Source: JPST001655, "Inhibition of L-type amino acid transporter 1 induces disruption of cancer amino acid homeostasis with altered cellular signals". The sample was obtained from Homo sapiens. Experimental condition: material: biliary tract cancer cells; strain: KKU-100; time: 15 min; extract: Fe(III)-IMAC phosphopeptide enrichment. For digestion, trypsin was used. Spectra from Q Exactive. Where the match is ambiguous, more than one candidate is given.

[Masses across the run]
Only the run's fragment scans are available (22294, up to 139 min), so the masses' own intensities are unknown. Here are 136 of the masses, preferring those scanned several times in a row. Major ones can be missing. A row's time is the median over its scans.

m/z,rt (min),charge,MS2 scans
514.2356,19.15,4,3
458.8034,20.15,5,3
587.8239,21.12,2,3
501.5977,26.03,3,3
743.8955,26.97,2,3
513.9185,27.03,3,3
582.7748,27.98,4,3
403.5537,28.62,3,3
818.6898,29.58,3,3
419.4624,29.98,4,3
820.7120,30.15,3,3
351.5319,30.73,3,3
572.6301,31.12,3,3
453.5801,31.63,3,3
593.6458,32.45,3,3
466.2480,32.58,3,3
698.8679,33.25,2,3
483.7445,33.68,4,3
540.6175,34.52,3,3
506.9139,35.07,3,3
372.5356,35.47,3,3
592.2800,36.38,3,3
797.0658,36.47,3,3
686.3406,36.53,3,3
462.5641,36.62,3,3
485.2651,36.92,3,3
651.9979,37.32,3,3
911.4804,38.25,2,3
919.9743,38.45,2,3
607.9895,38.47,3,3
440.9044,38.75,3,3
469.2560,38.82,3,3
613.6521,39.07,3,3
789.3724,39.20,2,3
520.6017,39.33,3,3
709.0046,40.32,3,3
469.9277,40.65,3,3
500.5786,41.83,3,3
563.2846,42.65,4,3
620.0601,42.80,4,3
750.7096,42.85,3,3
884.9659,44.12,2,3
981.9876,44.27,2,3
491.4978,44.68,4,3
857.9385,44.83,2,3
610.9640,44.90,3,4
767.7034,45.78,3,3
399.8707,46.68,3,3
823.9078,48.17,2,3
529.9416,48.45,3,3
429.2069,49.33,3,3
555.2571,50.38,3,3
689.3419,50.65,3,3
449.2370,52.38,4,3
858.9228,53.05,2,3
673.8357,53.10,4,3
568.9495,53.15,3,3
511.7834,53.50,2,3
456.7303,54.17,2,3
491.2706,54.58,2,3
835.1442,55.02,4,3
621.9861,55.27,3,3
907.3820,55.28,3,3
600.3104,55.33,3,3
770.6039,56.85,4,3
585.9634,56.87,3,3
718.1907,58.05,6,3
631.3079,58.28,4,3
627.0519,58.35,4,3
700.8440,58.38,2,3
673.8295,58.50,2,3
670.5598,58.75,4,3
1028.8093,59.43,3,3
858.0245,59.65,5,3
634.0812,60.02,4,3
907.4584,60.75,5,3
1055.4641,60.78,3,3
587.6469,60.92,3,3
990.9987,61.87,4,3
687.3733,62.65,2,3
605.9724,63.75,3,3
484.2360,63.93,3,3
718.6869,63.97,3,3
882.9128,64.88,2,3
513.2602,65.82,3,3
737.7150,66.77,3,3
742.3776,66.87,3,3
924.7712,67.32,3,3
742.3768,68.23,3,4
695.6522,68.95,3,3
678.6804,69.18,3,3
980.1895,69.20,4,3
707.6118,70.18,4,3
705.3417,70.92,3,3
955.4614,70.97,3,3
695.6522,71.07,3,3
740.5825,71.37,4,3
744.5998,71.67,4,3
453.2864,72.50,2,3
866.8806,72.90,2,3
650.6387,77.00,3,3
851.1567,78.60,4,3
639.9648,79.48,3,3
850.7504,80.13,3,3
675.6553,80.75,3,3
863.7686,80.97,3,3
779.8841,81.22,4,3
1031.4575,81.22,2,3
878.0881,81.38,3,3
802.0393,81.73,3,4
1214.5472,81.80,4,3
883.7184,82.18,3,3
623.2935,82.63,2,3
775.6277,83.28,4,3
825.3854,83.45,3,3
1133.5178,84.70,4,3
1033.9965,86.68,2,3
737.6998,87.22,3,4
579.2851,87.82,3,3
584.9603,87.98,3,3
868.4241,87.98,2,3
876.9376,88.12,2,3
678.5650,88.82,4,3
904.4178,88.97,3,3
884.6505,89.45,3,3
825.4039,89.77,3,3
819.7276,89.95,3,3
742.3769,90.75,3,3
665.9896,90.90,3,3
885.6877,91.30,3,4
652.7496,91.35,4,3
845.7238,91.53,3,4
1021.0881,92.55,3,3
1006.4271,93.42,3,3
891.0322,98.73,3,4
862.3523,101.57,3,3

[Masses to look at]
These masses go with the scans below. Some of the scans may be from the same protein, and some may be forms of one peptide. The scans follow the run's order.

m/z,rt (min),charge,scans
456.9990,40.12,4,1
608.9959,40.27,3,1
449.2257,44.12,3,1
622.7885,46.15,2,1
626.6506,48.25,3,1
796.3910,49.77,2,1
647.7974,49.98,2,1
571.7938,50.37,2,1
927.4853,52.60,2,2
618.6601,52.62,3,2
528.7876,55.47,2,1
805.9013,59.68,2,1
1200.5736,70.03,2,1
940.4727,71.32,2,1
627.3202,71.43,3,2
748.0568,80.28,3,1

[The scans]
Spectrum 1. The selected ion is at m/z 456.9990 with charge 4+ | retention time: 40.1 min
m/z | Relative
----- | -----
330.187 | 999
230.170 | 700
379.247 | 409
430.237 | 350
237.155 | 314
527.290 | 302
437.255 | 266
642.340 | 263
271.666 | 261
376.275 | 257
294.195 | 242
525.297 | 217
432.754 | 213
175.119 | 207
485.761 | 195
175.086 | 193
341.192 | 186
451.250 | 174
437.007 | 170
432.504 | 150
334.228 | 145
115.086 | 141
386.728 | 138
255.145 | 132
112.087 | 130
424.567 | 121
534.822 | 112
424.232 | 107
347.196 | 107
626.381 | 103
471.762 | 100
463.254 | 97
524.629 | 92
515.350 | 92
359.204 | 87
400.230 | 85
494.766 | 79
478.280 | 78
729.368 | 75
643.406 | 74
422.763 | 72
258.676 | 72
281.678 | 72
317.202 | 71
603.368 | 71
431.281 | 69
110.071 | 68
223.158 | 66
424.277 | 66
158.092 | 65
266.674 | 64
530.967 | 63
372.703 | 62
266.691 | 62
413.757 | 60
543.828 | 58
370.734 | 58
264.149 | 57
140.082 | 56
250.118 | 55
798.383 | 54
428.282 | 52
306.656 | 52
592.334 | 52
Rank 1: [TMT6plex]-SRADLES[Phospho]PQRK[TMT6plex]
Probability: 99%
Peaks accounted for:
m/z 330.187: b4++
m/z 230.170: cleaved tag
m/z 379.247: y4++
m/z 237.155: b2++
m/z 642.340: b4-NH3
m/z 376.275: y1
m/z 432.754: p-H3PO4++++ M+1
m/z 485.761: b7-H3PO4++
m/z 451.250: b6++
m/z 432.504: p-H3PO4++++
m/z 386.728: b5++
m/z 112.087: imm(R-NH3)
m/z 534.822: y7-H3PO4++
m/z 515.350: y2-NH3
m/z 478.280: y6-H3PO4++
m/z 643.406: y3-NH3
m/z 317.202: b1
m/z 266.691: y2++
m/z 413.757: y5-H3PO4++
m/z 370.734: y4-NH3++
m/z 592.334: y8-H3PO4++

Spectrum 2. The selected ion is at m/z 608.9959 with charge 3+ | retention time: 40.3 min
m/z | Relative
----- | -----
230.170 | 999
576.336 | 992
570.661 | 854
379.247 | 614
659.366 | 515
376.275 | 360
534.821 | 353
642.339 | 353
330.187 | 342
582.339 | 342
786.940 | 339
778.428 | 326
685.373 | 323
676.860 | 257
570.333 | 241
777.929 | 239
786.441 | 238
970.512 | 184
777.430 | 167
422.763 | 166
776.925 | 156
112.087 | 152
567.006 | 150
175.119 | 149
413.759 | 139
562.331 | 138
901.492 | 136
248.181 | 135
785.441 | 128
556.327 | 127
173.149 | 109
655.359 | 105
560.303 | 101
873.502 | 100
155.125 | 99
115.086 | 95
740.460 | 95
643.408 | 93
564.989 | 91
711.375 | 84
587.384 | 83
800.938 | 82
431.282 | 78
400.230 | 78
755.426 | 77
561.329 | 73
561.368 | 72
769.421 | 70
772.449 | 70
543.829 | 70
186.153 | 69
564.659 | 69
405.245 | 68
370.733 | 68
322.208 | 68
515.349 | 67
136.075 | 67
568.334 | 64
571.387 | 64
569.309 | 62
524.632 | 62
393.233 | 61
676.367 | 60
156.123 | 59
Same neutral mass as scan 1, in a different charge state and at about the same time. Shared peaks include scan 1's b4++, y1 and y4++.
Rank 1: [TMT6plex]-SRADLES[Phospho]PQRK[TMT6plex]
Probability: 99%
Peaks accounted for:
m/z 230.170: cleaved tag
m/z 576.336: p-H3PO4+++
m/z 379.247: y4++
m/z 659.366: b4
m/z 376.275: y1
m/z 534.821: y7-H3PO4++
m/z 642.339: b4-NH3
m/z 330.187: b4++
m/z 970.512: b7-H3PO4
m/z 112.087: imm(R-NH3)
m/z 413.759: y5-H3PO4++
m/z 901.492: b6
m/z 873.502: a6
m/z 740.460: y4-NH3
m/z 643.408: y3-NH3
m/z 755.426: b5-NH3
m/z 772.449: b5
m/z 370.733: y4-NH3++
m/z 322.208: y3-NH3++
m/z 515.349: y2-NH3
m/z 676.367: b10-H3PO4++

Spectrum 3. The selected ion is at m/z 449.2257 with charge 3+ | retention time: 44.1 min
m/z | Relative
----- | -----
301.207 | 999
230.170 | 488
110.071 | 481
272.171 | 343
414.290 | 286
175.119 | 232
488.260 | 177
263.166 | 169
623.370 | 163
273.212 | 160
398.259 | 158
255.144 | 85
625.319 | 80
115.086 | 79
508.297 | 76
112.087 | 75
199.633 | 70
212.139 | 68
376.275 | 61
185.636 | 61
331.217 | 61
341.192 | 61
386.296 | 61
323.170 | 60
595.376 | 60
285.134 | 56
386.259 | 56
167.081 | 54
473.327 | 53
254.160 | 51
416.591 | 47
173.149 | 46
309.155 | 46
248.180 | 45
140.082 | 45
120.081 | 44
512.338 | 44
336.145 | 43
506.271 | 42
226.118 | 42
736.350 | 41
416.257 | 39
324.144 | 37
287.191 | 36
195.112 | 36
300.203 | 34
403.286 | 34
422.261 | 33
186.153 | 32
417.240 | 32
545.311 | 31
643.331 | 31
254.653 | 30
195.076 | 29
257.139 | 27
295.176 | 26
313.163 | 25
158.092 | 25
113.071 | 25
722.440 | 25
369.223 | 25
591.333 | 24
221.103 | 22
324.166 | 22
Rank 1: [TMT6plex]-APPQHFS[Phospho]PR
Probability: 99%
Peaks accounted for:
m/z 301.207: b1
m/z 230.170: cleaved tag
m/z 110.071: imm(H)
m/z 272.171: y2
m/z 175.119: y1
m/z 488.260: y4-H3PO4
m/z 623.370: b4
m/z 273.212: a1
m/z 398.259: b2
m/z 255.144: y2-NH3
m/z 625.319: y5-H3PO4
m/z 112.087: imm(R-NH3)
m/z 341.192: y3-H3PO4
m/z 323.170: internal PPQ
m/z 595.376: a4
m/z 285.134: internal HF
m/z 254.160: y2-H2O
m/z 120.081: imm(F)
m/z 226.118: internal PQ
m/z 195.112: internal PP
m/z 257.139: internal HF-CO
m/z 313.163: y5-H3PO4++
m/z 158.092: y1-NH3

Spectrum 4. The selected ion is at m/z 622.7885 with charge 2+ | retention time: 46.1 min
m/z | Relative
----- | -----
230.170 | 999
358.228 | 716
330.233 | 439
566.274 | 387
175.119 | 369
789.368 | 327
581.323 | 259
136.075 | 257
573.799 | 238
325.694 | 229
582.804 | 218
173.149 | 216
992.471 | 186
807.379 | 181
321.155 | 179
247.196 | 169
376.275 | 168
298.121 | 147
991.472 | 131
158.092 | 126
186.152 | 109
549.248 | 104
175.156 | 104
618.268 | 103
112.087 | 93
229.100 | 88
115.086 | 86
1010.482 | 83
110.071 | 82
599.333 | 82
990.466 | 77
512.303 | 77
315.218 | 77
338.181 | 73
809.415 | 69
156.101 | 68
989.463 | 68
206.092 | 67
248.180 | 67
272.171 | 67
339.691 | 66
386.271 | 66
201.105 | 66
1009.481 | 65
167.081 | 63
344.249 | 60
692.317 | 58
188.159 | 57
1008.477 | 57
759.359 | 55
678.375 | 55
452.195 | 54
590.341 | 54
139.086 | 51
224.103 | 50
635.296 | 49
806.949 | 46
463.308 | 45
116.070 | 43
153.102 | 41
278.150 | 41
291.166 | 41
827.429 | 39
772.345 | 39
Rank 1: [TMT6plex]-QPGS[Phospho]PMYR
Probability: 99%
Peaks accounted for:
m/z 230.170: cleaved tag
m/z 358.228: b1
m/z 330.233: a1
m/z 566.274: y4
m/z 175.119: y1
m/z 789.368: y7-H3PO4
m/z 581.323: b4-H3PO4
m/z 136.075: imm(Y)
m/z 573.799: p-H3PO4++
m/z 321.155: y2-NH3
m/z 158.092: y1-NH3
m/z 549.248: y4-NH3
m/z 112.087: imm(R-NH3)
m/z 229.100: internal PM
m/z 512.303: b3
m/z 338.181: y2
m/z 809.415: b6-H3PO4
m/z 201.105: internal PM-CO
m/z 692.317: y6-H3PO4
m/z 678.375: b5-H3PO4
m/z 452.195: y3-NH3
m/z 635.296: y5-H3PO4

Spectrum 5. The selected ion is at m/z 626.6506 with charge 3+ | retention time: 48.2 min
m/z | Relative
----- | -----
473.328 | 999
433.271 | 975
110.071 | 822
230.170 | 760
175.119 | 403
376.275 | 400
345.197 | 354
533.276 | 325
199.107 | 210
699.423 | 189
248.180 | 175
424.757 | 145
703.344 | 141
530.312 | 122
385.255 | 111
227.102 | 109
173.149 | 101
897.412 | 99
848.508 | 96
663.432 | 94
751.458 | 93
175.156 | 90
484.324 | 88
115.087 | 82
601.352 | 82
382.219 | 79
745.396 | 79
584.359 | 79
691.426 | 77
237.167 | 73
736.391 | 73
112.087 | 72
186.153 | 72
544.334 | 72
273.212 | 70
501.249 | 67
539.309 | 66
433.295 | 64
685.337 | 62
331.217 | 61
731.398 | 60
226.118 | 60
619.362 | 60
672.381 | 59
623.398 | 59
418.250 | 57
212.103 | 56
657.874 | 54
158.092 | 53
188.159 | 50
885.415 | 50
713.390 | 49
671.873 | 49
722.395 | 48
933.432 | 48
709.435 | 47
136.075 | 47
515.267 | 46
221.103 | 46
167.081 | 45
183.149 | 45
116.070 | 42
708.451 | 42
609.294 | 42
Rank 1: [TMT6plex]-TSDST[Phospho]PDPQRVPLR
Probability: 60%
Lower-ranked matches: [TMT6plex]-TSDS[Phospho]TPDPQRVPLR, 35%
These differ only in where the modification sits.
Peaks accounted for (best match):
m/z 433.271: y7++
m/z 230.170: cleaved tag
m/z 175.119: y1
m/z 533.276: b3
m/z 424.757: y7-NH3++
m/z 703.344: b5-H3PO4
m/z 385.255: y3
m/z 848.508: y7-NH3
m/z 751.458: y6-NH3
m/z 484.324: y4
m/z 382.219: internal PQR
m/z 691.426: internal PQRVPL
m/z 112.087: imm(R-NH3)
m/z 539.309: y9++
m/z 331.217: b1
m/z 623.398: y5-NH3
m/z 418.250: b2
m/z 158.092: y1-NH3
m/z 515.267: b3-H2O

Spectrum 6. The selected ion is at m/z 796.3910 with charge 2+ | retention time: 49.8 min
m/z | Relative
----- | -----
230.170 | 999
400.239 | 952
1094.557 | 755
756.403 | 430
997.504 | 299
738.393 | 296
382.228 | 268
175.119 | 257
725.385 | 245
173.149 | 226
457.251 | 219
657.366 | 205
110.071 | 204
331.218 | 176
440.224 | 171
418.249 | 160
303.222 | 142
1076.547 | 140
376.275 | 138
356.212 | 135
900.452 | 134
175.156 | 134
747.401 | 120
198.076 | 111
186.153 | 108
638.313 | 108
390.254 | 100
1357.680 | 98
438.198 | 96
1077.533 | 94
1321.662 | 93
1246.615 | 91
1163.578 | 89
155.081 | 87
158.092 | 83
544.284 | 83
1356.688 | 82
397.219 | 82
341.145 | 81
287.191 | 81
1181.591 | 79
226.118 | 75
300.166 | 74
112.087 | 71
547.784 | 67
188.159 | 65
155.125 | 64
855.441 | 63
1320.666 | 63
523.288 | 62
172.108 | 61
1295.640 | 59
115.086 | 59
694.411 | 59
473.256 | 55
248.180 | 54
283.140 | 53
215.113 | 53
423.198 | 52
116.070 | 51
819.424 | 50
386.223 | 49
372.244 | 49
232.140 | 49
Rank 1: [TMT6plex]-TS[Phospho]PPGGELSPGAGR
Probability: 99%
Peaks accounted for:
m/z 230.170: cleaved tag
m/z 400.239: b2-H3PO4
m/z 1094.557: y12
m/z 997.504: y11
m/z 175.119: y1
m/z 457.251: y5
m/z 657.366: y7
m/z 331.218: b1
m/z 440.224: y5-NH3
m/z 303.222: a1
m/z 1076.547: y12-H2O
m/z 900.452: y10
m/z 747.401: p-H3PO4++
m/z 438.198: internal PPGGE
m/z 1077.533: y12-NH3
m/z 1163.578: y13-H3PO4
m/z 155.081: internal PG
m/z 158.092: y1-NH3
m/z 544.284: y6
m/z 341.145: internal PGGE
m/z 226.118: internal PGA
m/z 112.087: imm(R-NH3)
m/z 547.784: y12++
m/z 283.140: internal PGAG
m/z 215.113: y2-NH3
m/z 232.140: y2

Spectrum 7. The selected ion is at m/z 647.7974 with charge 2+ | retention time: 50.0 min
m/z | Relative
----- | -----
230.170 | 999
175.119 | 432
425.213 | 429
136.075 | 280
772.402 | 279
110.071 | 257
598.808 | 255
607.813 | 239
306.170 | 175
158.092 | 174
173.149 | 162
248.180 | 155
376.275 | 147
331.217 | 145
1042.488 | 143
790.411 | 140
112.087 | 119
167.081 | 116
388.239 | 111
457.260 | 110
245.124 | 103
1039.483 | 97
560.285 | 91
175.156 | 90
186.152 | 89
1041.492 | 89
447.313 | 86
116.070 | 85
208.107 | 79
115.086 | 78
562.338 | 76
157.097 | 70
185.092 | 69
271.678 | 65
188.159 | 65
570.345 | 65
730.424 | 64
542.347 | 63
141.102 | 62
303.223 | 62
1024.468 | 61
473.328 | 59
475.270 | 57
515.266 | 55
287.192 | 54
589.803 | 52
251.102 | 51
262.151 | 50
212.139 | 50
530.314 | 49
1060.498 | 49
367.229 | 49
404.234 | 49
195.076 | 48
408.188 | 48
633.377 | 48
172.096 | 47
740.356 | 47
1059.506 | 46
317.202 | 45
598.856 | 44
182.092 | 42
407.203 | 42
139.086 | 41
Rank 1: [TMT6plex]-TGS[Phospho]LSDYSR
Probability: 85%
Lower-ranked matches: [TMT6plex]-TGSLS[Phospho]DYSR, 10%
These differ only in where the modification sits.
Peaks accounted for (best match):
m/z 230.170: cleaved tag
m/z 175.119: y1
m/z 425.213: y3
m/z 136.075: imm(Y)
m/z 772.402: b6-H3PO4
m/z 598.808: p-H3PO4++
m/z 158.092: y1-NH3
m/z 331.217: b1
m/z 112.087: imm(R-NH3)
m/z 388.239: b2
m/z 457.260: b3-H3PO4
m/z 245.124: y2-NH3
m/z 570.345: b4-H3PO4
m/z 303.223: a1
m/z 262.151: y2
m/z 408.188: y3-NH3
m/z 740.356: y6
m/z 407.203: y3-H2O

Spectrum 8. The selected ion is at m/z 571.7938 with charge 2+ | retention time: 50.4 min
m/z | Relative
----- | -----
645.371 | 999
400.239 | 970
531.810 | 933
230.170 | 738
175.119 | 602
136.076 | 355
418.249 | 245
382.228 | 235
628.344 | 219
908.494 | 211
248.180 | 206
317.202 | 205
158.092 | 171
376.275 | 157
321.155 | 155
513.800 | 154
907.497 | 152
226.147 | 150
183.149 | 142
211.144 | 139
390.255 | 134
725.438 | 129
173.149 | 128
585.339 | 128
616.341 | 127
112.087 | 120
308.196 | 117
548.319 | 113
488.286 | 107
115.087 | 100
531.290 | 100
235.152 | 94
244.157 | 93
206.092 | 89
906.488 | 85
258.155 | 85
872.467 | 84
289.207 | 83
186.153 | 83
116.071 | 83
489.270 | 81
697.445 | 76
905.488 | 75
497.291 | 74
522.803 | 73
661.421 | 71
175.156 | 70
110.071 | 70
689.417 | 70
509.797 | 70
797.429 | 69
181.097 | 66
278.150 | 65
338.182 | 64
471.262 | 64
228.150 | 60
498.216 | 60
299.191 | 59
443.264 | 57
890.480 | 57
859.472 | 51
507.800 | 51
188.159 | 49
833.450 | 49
Rank 1: [TMT6plex]-ST[Phospho]PPLYR
Probability: 95%
Peaks accounted for:
m/z 645.371: y5
m/z 400.239: b2-H3PO4
m/z 230.170: cleaved tag
m/z 175.119: y1
m/z 136.076: imm(Y)
m/z 628.344: y5-NH3
m/z 317.202: b1
m/z 158.092: y1-NH3
m/z 321.155: y2-NH3
m/z 112.087: imm(R-NH3)
m/z 308.196: internal PPL
m/z 548.319: y4
m/z 531.290: y4-NH3
m/z 289.207: a1
m/z 497.291: b3-H3PO4
m/z 522.803: p-H3PO4++
m/z 338.182: y2
m/z 471.262: internal PPLY
m/z 498.216: b2

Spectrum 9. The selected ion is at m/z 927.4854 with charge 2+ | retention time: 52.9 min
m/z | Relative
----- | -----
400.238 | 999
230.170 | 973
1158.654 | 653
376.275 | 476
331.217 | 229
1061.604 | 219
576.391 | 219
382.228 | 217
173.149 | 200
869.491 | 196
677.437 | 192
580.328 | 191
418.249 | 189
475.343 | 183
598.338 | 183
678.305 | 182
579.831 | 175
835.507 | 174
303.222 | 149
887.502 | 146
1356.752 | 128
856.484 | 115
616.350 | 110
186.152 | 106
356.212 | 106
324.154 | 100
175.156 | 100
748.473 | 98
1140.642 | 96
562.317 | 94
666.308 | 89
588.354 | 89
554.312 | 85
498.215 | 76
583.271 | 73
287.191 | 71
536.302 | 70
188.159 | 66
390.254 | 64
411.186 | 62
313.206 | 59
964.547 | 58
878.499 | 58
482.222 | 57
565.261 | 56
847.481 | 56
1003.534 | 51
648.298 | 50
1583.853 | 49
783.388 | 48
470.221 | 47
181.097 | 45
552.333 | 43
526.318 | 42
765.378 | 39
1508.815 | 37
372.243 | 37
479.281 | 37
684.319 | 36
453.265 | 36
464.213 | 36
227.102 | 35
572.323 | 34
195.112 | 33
Rank 1: [TMT6plex]-TS[Phospho]PTPPESATTVK[TMT6plex]
Probability: 95%
Peaks accounted for:
m/z 400.238: b2-H3PO4
m/z 230.170: cleaved tag
m/z 1158.654: y9
m/z 376.275: y1
m/z 331.217: b1
m/z 1061.604: y8
m/z 576.391: y3
m/z 677.437: y4
m/z 580.328: y9++ M+1
m/z 475.343: y2
m/z 598.338: b4-H3PO4
m/z 678.305: b4-H2O
m/z 579.831: y9++
m/z 835.507: y6
m/z 303.222: a1
m/z 1356.752: y11
m/z 324.154: internal PPE
m/z 748.473: y5
m/z 1140.642: y9-H2O
m/z 498.215: b2
m/z 583.271: internal PPESAT
m/z 411.186: internal PPES
m/z 964.547: y7
m/z 878.499: p-H3PO4++
m/z 482.222: internal PPESA
m/z 470.221: a2
m/z 227.102: internal PE
m/z 195.112: internal PP

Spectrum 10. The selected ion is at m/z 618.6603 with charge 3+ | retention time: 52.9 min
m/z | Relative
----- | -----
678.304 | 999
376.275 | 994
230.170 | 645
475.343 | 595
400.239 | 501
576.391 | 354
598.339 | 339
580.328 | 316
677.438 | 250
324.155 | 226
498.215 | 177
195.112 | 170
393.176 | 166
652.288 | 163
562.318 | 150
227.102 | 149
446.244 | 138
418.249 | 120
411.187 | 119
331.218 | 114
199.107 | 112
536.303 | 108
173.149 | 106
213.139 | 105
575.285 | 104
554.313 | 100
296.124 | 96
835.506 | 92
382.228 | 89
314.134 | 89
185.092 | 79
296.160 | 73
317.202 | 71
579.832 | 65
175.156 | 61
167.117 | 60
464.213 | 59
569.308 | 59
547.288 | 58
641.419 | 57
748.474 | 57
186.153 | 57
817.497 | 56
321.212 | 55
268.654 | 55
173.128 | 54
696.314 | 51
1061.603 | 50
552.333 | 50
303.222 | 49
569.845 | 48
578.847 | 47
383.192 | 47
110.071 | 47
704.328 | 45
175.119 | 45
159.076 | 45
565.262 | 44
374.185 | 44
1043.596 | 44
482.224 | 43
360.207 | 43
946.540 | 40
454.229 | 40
Same neutral mass as scan 9, in a different charge state and at about the same time. Recurring here: that scan's y1, y2, y3, y4, y5, y6, y8 and y9++.
Rank 1: [TMT6plex]-TS[Phospho]PTPPESATTVK[TMT6plex]
Probability: 95%
Peaks accounted for:
m/z 678.304: b4-H2O
m/z 376.275: y1
m/z 230.170: cleaved tag
m/z 475.343: y2
m/z 400.239: b2-H3PO4
m/z 576.391: y3
m/z 598.339: b4-H3PO4
m/z 677.438: y4
m/z 324.155: internal PPE
m/z 498.215: b2
m/z 195.112: internal PP
m/z 227.102: internal PE
m/z 411.187: internal PPES
m/z 331.218: b1
m/z 199.107: internal PT
m/z 296.124: internal PES-H2O
m/z 835.506: y6
m/z 314.134: internal PES
m/z 296.160: internal PTP
m/z 579.832: y9++
m/z 167.117: internal PP-CO
m/z 748.474: y5
m/z 817.497: y6-H2O
m/z 696.314: b4
m/z 1061.603: y8
m/z 303.222: a1
m/z 159.076: internal SA
m/z 1043.596: y8-H2O
m/z 482.224: internal PPESA
m/z 946.540: y7-H2O

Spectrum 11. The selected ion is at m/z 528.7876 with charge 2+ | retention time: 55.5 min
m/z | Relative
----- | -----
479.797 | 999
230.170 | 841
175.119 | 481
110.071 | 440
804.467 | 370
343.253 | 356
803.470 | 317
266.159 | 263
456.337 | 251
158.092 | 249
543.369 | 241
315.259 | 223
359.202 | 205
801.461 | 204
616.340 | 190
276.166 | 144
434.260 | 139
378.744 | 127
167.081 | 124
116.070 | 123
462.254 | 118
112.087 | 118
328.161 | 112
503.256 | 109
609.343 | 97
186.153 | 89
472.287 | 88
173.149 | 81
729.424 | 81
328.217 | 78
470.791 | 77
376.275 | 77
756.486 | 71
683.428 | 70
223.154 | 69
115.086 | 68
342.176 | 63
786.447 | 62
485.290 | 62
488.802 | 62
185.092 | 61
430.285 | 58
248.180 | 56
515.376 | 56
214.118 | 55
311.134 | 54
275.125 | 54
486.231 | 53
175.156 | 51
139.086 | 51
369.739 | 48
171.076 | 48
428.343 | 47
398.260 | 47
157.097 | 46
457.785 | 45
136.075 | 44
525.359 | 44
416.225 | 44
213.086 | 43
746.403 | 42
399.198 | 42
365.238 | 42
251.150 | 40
Rank 1: [TMT6plex]-LLSAS[Phospho]TR
Probability: 90%
Peaks accounted for:
m/z 479.797: p-H3PO4++
m/z 230.170: cleaved tag
m/z 175.119: y1
m/z 343.253: b1
m/z 456.337: b2
m/z 158.092: y1-NH3
m/z 543.369: b3
m/z 315.259: a1
m/z 616.340: y6-H3PO4
m/z 276.166: y2
m/z 112.087: imm(R-NH3)
m/z 503.256: y5-H3PO4
m/z 683.428: b5-H3PO4
m/z 515.376: a3
m/z 428.343: a2
m/z 525.359: b3-H2O
m/z 416.225: y4-H3PO4

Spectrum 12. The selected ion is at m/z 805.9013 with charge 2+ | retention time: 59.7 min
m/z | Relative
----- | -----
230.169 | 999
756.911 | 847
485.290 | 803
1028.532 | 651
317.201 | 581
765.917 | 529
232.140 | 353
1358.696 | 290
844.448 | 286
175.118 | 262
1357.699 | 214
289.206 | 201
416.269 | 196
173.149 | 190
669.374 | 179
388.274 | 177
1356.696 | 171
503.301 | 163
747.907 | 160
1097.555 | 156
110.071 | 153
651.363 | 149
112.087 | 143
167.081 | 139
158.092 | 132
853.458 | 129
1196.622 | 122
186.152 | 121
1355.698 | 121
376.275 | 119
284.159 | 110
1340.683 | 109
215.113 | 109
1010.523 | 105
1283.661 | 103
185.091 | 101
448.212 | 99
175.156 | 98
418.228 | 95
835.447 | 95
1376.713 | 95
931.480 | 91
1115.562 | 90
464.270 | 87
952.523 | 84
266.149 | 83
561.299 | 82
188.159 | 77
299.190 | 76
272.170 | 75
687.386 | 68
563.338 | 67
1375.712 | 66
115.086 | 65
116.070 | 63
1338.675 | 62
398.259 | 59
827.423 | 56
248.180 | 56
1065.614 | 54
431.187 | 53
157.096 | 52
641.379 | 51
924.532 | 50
Rank 1: [TMT6plex]-SVS[Phospho]PSPSVLSEGR
Probability: 95%
Peaks accounted for:
m/z 230.169: cleaved tag
m/z 756.911: p-H3PO4++
m/z 485.290: b3-H3PO4
m/z 1028.532: y10
m/z 317.201: b1
m/z 232.140: y2
m/z 844.448: y8
m/z 175.118: y1
m/z 289.206: a1
m/z 416.269: b2
m/z 669.374: b5-H3PO4
m/z 388.274: a2
m/z 1097.555: y11-H3PO4
m/z 112.087: imm(R-NH3)
m/z 167.081: internal PS-H2O
m/z 158.092: y1-NH3
m/z 853.458: b7-H3PO4
m/z 1196.622: y12-H3PO4
m/z 284.159: internal PSV
m/z 215.113: y2-NH3
m/z 1010.523: y10-H2O
m/z 185.091: internal PS
m/z 448.212: y4
m/z 931.480: y9
m/z 952.523: b8-H3PO4
m/z 266.149: internal PSV-H2O
m/z 561.299: y5
m/z 398.259: b2-H2O
m/z 827.423: y8-NH3
m/z 1065.614: b9-H3PO4
m/z 431.187: y4-NH3
m/z 157.096: internal PS-CO

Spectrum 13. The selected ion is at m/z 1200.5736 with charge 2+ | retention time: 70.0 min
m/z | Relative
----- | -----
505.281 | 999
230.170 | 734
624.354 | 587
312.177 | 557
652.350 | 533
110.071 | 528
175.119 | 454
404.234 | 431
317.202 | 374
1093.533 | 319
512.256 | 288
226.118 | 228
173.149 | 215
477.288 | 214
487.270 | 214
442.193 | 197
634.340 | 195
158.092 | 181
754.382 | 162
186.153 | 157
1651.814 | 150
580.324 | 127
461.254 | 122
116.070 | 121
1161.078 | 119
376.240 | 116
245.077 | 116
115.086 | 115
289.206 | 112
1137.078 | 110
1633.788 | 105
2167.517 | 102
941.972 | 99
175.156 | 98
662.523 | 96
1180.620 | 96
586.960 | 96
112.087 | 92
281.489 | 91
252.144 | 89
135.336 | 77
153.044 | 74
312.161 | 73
Rank 1: [TMT6plex]-SSTFPQTDVLSSS[Phospho]LEAEHR
Probability: 45%
Lower-ranked matches: [TMT6plex]-SSTFPQTDVLS[Phospho]SSLEAEHR, 35%; [TMT6plex]-SSTFPQTDVLSS[Phospho]SLEAEHR, 20%
These differ only in where the modification sits.
Peaks accounted for (best match):
m/z 505.281: b3
m/z 230.170: cleaved tag
m/z 624.354: a4
m/z 312.177: y2
m/z 652.350: b4
m/z 110.071: imm(H)
m/z 175.119: y1
m/z 404.234: b2
m/z 317.202: b1
m/z 1093.533: b8
m/z 512.256: y4
m/z 226.118: internal PQ
m/z 477.288: a3
m/z 487.270: b3-H2O
m/z 442.193: internal PQTD
m/z 634.340: b4-H2O
m/z 158.092: y1-NH3
m/z 754.382: y6
m/z 376.240: a2
m/z 289.206: a1
m/z 112.087: imm(R-NH3)

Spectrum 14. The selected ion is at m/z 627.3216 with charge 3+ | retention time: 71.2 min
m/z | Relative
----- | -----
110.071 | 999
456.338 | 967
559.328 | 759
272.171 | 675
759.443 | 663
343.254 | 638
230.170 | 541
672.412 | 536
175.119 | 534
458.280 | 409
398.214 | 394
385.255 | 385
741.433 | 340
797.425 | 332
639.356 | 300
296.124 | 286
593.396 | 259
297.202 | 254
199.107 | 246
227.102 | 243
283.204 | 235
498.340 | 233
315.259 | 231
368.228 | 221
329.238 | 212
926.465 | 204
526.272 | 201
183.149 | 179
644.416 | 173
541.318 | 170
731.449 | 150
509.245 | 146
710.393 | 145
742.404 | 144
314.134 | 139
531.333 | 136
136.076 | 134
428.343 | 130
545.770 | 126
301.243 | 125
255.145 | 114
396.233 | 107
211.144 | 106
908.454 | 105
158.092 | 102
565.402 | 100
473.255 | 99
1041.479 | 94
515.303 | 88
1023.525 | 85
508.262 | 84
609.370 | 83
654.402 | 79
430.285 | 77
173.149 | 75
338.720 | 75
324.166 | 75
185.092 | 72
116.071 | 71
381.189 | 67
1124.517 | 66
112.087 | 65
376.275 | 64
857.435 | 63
Rank 1: [TMT6plex]-VETLSPESALQGS[Phospho]PR
Probability: 90%
Peaks accounted for:
m/z 559.328: b3
m/z 272.171: y2
m/z 759.443: b5
m/z 230.170: cleaved tag
m/z 672.412: b4
m/z 175.119: y1
m/z 458.280: b2
m/z 398.214: y4-H3PO4
m/z 741.433: b5-H2O
m/z 797.425: y8-H3PO4
m/z 639.356: y6-H3PO4
m/z 296.124: internal SPE-H2O
m/z 199.107: internal PE-CO
m/z 227.102: internal PE
m/z 329.238: b1
m/z 926.465: y9-H3PO4
m/z 526.272: y5-H3PO4
m/z 644.416: a4
m/z 541.318: b3-H2O
m/z 731.449: a5
m/z 710.393: y7-H3PO4
m/z 314.134: internal SPE
m/z 531.333: a3
m/z 301.243: a1
m/z 255.145: y2-NH3
m/z 158.092: y1-NH3
m/z 1023.525: y10-H3PO4
m/z 654.402: b4-H2O
m/z 430.285: a2
m/z 185.092: internal SP
m/z 112.087: imm(R-NH3)

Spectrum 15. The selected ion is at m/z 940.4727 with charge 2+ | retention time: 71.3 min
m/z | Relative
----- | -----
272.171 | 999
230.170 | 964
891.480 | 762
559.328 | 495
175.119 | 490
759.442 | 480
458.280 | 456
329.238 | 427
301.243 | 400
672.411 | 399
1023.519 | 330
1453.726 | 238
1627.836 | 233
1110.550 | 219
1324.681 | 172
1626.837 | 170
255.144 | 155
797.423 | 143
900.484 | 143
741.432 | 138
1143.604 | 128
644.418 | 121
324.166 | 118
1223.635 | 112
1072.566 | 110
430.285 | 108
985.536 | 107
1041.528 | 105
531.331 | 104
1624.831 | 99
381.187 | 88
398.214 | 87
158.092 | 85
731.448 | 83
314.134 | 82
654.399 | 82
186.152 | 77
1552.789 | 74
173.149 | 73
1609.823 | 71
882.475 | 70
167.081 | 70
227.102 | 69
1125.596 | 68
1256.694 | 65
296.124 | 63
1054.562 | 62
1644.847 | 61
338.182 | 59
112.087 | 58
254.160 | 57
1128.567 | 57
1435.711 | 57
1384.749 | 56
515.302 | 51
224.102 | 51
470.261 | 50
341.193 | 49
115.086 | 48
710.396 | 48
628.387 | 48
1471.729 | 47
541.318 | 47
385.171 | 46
The same neutral mass as scan 14, in a different charge state and at about the same time. Recurring here: that scan's b1, b2, b3, b4, b5, y1 and y2.
Rank 1: [TMT6plex]-VETLSPESALQGS[Phospho]PR
Probability: 99%
Peaks accounted for:
m/z 272.171: y2
m/z 230.170: cleaved tag
m/z 891.480: p-H3PO4++
m/z 559.328: b3
m/z 175.119: y1
m/z 759.442: b5
m/z 458.280: b2
m/z 329.238: b1
m/z 301.243: a1
m/z 672.411: b4
m/z 1023.519: y10-H3PO4
m/z 1453.726: y14-H3PO4
m/z 1110.550: y11-H3PO4
m/z 1324.681: y13-H3PO4
m/z 255.144: y2-NH3
m/z 797.423: y8-H3PO4
m/z 741.432: b5-H2O
m/z 1143.604: b9
m/z 644.418: a4
m/z 1223.635: y12-H3PO4
m/z 1072.566: b8
m/z 430.285: a2
m/z 985.536: b7
m/z 531.331: a3
m/z 398.214: y4-H3PO4
m/z 158.092: y1-NH3
m/z 731.448: a5
m/z 314.134: internal SPE
m/z 654.399: b4-H2O
m/z 227.102: internal PE
m/z 1125.596: b9-H2O
m/z 1256.694: b10
m/z 296.124: internal SPE-H2O
m/z 1054.562: b8-H2O
m/z 112.087: imm(R-NH3)
m/z 254.160: y2-H2O
m/z 1384.749: b11
m/z 341.193: y3-H3PO4
m/z 710.396: y7-H3PO4
m/z 541.318: b3-H2O
m/z 385.171: internal PESA

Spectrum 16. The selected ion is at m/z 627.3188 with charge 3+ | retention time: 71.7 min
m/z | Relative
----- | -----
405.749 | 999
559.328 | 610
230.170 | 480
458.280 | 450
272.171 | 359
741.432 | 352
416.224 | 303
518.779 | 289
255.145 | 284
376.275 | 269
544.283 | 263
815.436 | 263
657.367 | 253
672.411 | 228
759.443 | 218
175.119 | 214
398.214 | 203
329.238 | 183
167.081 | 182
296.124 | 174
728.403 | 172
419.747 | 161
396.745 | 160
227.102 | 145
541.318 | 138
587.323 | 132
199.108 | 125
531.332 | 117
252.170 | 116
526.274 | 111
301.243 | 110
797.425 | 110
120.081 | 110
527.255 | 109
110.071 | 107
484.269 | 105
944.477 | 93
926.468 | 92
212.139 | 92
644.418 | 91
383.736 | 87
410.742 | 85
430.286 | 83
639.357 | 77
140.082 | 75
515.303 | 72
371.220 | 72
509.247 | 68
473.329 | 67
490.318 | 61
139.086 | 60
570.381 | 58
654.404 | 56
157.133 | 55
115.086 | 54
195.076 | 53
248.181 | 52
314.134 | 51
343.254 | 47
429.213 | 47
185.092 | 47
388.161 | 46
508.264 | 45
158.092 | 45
The same neutral mass as scan 15, in a different charge state and at about the same time. A modification may sit on another residue here, which would move the fragments between the two sites. Recurring here: that scan's b1, b2, b3, b4, y1 and y2.
Rank 1: [TMT6plex]-VETLS[Phospho]PESALQGSPR
Probability: 99%
Peaks accounted for:
m/z 559.328: b3
m/z 230.170: cleaved tag
m/z 458.280: b2
m/z 272.171: y2
m/z 741.432: b5-H3PO4
m/z 416.224: y4
m/z 255.145: y2-NH3
m/z 544.283: y5
m/z 815.436: y8
m/z 657.367: y6
m/z 672.411: b4
m/z 175.119: y1
m/z 398.214: y4-H2O
m/z 329.238: b1
m/z 167.081: internal SP-H2O
m/z 296.124: internal PES-H2O
m/z 728.403: y7
m/z 227.102: internal PE
m/z 541.318: b3-H2O
m/z 199.108: internal PE-CO
m/z 531.332: a3
m/z 526.274: y5-H2O
m/z 301.243: a1
m/z 797.425: y8-H2O
m/z 527.255: y5-NH3
m/z 944.477: y9
m/z 926.468: y9-H2O
m/z 644.418: a4
m/z 430.286: a2
m/z 639.357: y6-H2O
m/z 654.404: b4-H2O
m/z 314.134: internal PES
m/z 185.092: internal SP
m/z 158.092: y1-NH3

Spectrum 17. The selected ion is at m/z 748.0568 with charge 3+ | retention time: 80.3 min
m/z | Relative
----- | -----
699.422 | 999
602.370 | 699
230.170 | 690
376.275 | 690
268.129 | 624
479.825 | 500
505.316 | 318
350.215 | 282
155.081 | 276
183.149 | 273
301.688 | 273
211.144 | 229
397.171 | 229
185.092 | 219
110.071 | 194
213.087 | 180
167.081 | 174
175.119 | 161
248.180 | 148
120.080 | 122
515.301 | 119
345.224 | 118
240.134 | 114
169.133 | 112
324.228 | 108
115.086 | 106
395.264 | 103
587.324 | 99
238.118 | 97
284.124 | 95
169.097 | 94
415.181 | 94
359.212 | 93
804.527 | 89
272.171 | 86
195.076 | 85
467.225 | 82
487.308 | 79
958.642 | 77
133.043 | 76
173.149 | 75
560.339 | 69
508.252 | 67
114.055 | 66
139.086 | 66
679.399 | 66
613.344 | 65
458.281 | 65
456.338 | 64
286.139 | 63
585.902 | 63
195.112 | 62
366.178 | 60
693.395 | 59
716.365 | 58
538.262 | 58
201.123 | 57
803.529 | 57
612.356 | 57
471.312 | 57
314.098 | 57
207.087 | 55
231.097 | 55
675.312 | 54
Rank 1: [Acetyl]-AATEPILAATGS[Phospho]PAAVPPEK[TMT6plex]
Probability: 80%
Lower-ranked matches: [Acetyl]-AATEPILAAT[Phospho]GSPAAVPPEK[TMT6plex], 10%
These differ only in where the modification sits.
Peaks accounted for (best match):
m/z 699.422: y4
m/z 602.370: y3
m/z 230.170: cleaved tag
m/z 376.275: y1
m/z 268.129: b3-H2O
m/z 505.316: y2
m/z 350.215: y4++
m/z 183.149: internal PI-CO
m/z 301.688: y3++
m/z 211.144: internal PI
m/z 397.171: b4-H2O
m/z 185.092: b2
m/z 213.087: internal TE-H2O
m/z 167.081: b2-H2O
m/z 240.134: internal PAA
m/z 324.228: internal PIL
m/z 395.264: internal PILA
m/z 169.097: internal PA
m/z 415.181: b4
m/z 487.308: y2-H2O
m/z 114.055: b1
m/z 286.139: b3
m/z 195.112: internal PP
m/z 231.097: internal TE

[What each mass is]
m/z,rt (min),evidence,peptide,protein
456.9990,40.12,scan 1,[TMT6plex]-SRADLES[Phospho]PQRK[TMT6plex],KLF13
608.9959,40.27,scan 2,[TMT6plex]-SRADLES[Phospho]PQRK[TMT6plex],KLF13
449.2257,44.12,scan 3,[TMT6plex]-APPQHFS[Phospho]PR,USP36
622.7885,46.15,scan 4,[TMT6plex]-QPGS[Phospho]PMYR,USP36
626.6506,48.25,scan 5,[TMT6plex]-TSDST[Phospho]PDPQRVPLR (site uncertain),NUP98
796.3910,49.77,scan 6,[TMT6plex]-TS[Phospho]PPGGELSPGAGR,FOXC2
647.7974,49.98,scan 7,[TMT6plex]-TGS[Phospho]LSDYSR (site uncertain),KLF13
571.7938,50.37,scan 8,[TMT6plex]-ST[Phospho]PPLYR,FOXC2
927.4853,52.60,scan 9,[TMT6plex]-TS[Phospho]PTPPESATTVK[TMT6plex],SPECC1
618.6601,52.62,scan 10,[TMT6plex]-TS[Phospho]PTPPESATTVK[TMT6plex],SPECC1
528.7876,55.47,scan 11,[TMT6plex]-LLSAS[Phospho]TR,SPECC1
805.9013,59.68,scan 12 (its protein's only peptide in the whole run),[TMT6plex]-SVS[Phospho]PSPSVLSEGR,CADPS2 (rests on one peptide)
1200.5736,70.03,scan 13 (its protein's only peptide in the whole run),[TMT6plex]-SSTFPQTDVLSSS[Phospho]LEAEHR (site uncertain),GPBP1 (rests on one peptide)
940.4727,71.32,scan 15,[TMT6plex]-VETLSPESALQGS[Phospho]PR,FOXC2
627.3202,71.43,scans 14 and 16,[TMT6plex]-VETLS[Phospho]PESALQGSPR,FOXC2
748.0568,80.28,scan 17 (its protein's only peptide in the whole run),[Acetyl]-AATEPILAATGS[Phospho]PAAVPPEK[TMT6plex] (site uncertain),SCAND1 (rests on one peptide)

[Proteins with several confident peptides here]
- Scans 1, 2 and 7: 2 peptides of Krueppel-like factor 13 (KLF13, Q9Y2Y9). These scans cover residues 156-166 and 266-274 of its 288 residues.
- Scans 3 and 4: 2 peptides of Ubiquitin carboxyl-terminal hydrolase 36 (USP36, Q9P275). These scans cover residues 540-548 and 868-875 of its 1123 residues.
- Scans 6, 8, 14, 15 and 16: 3 peptides of Forkhead box protein C2 (FOXC2, Q99958). These scans cover residues 228-242, 280-293 and 483-489 of its 501 residues.
- Scans 9, 10 and 11: 2 peptides of Cytospin-B (SPECC1, Q5M775). These scans cover residues 809-821 and 931-937 of its 1068 residues.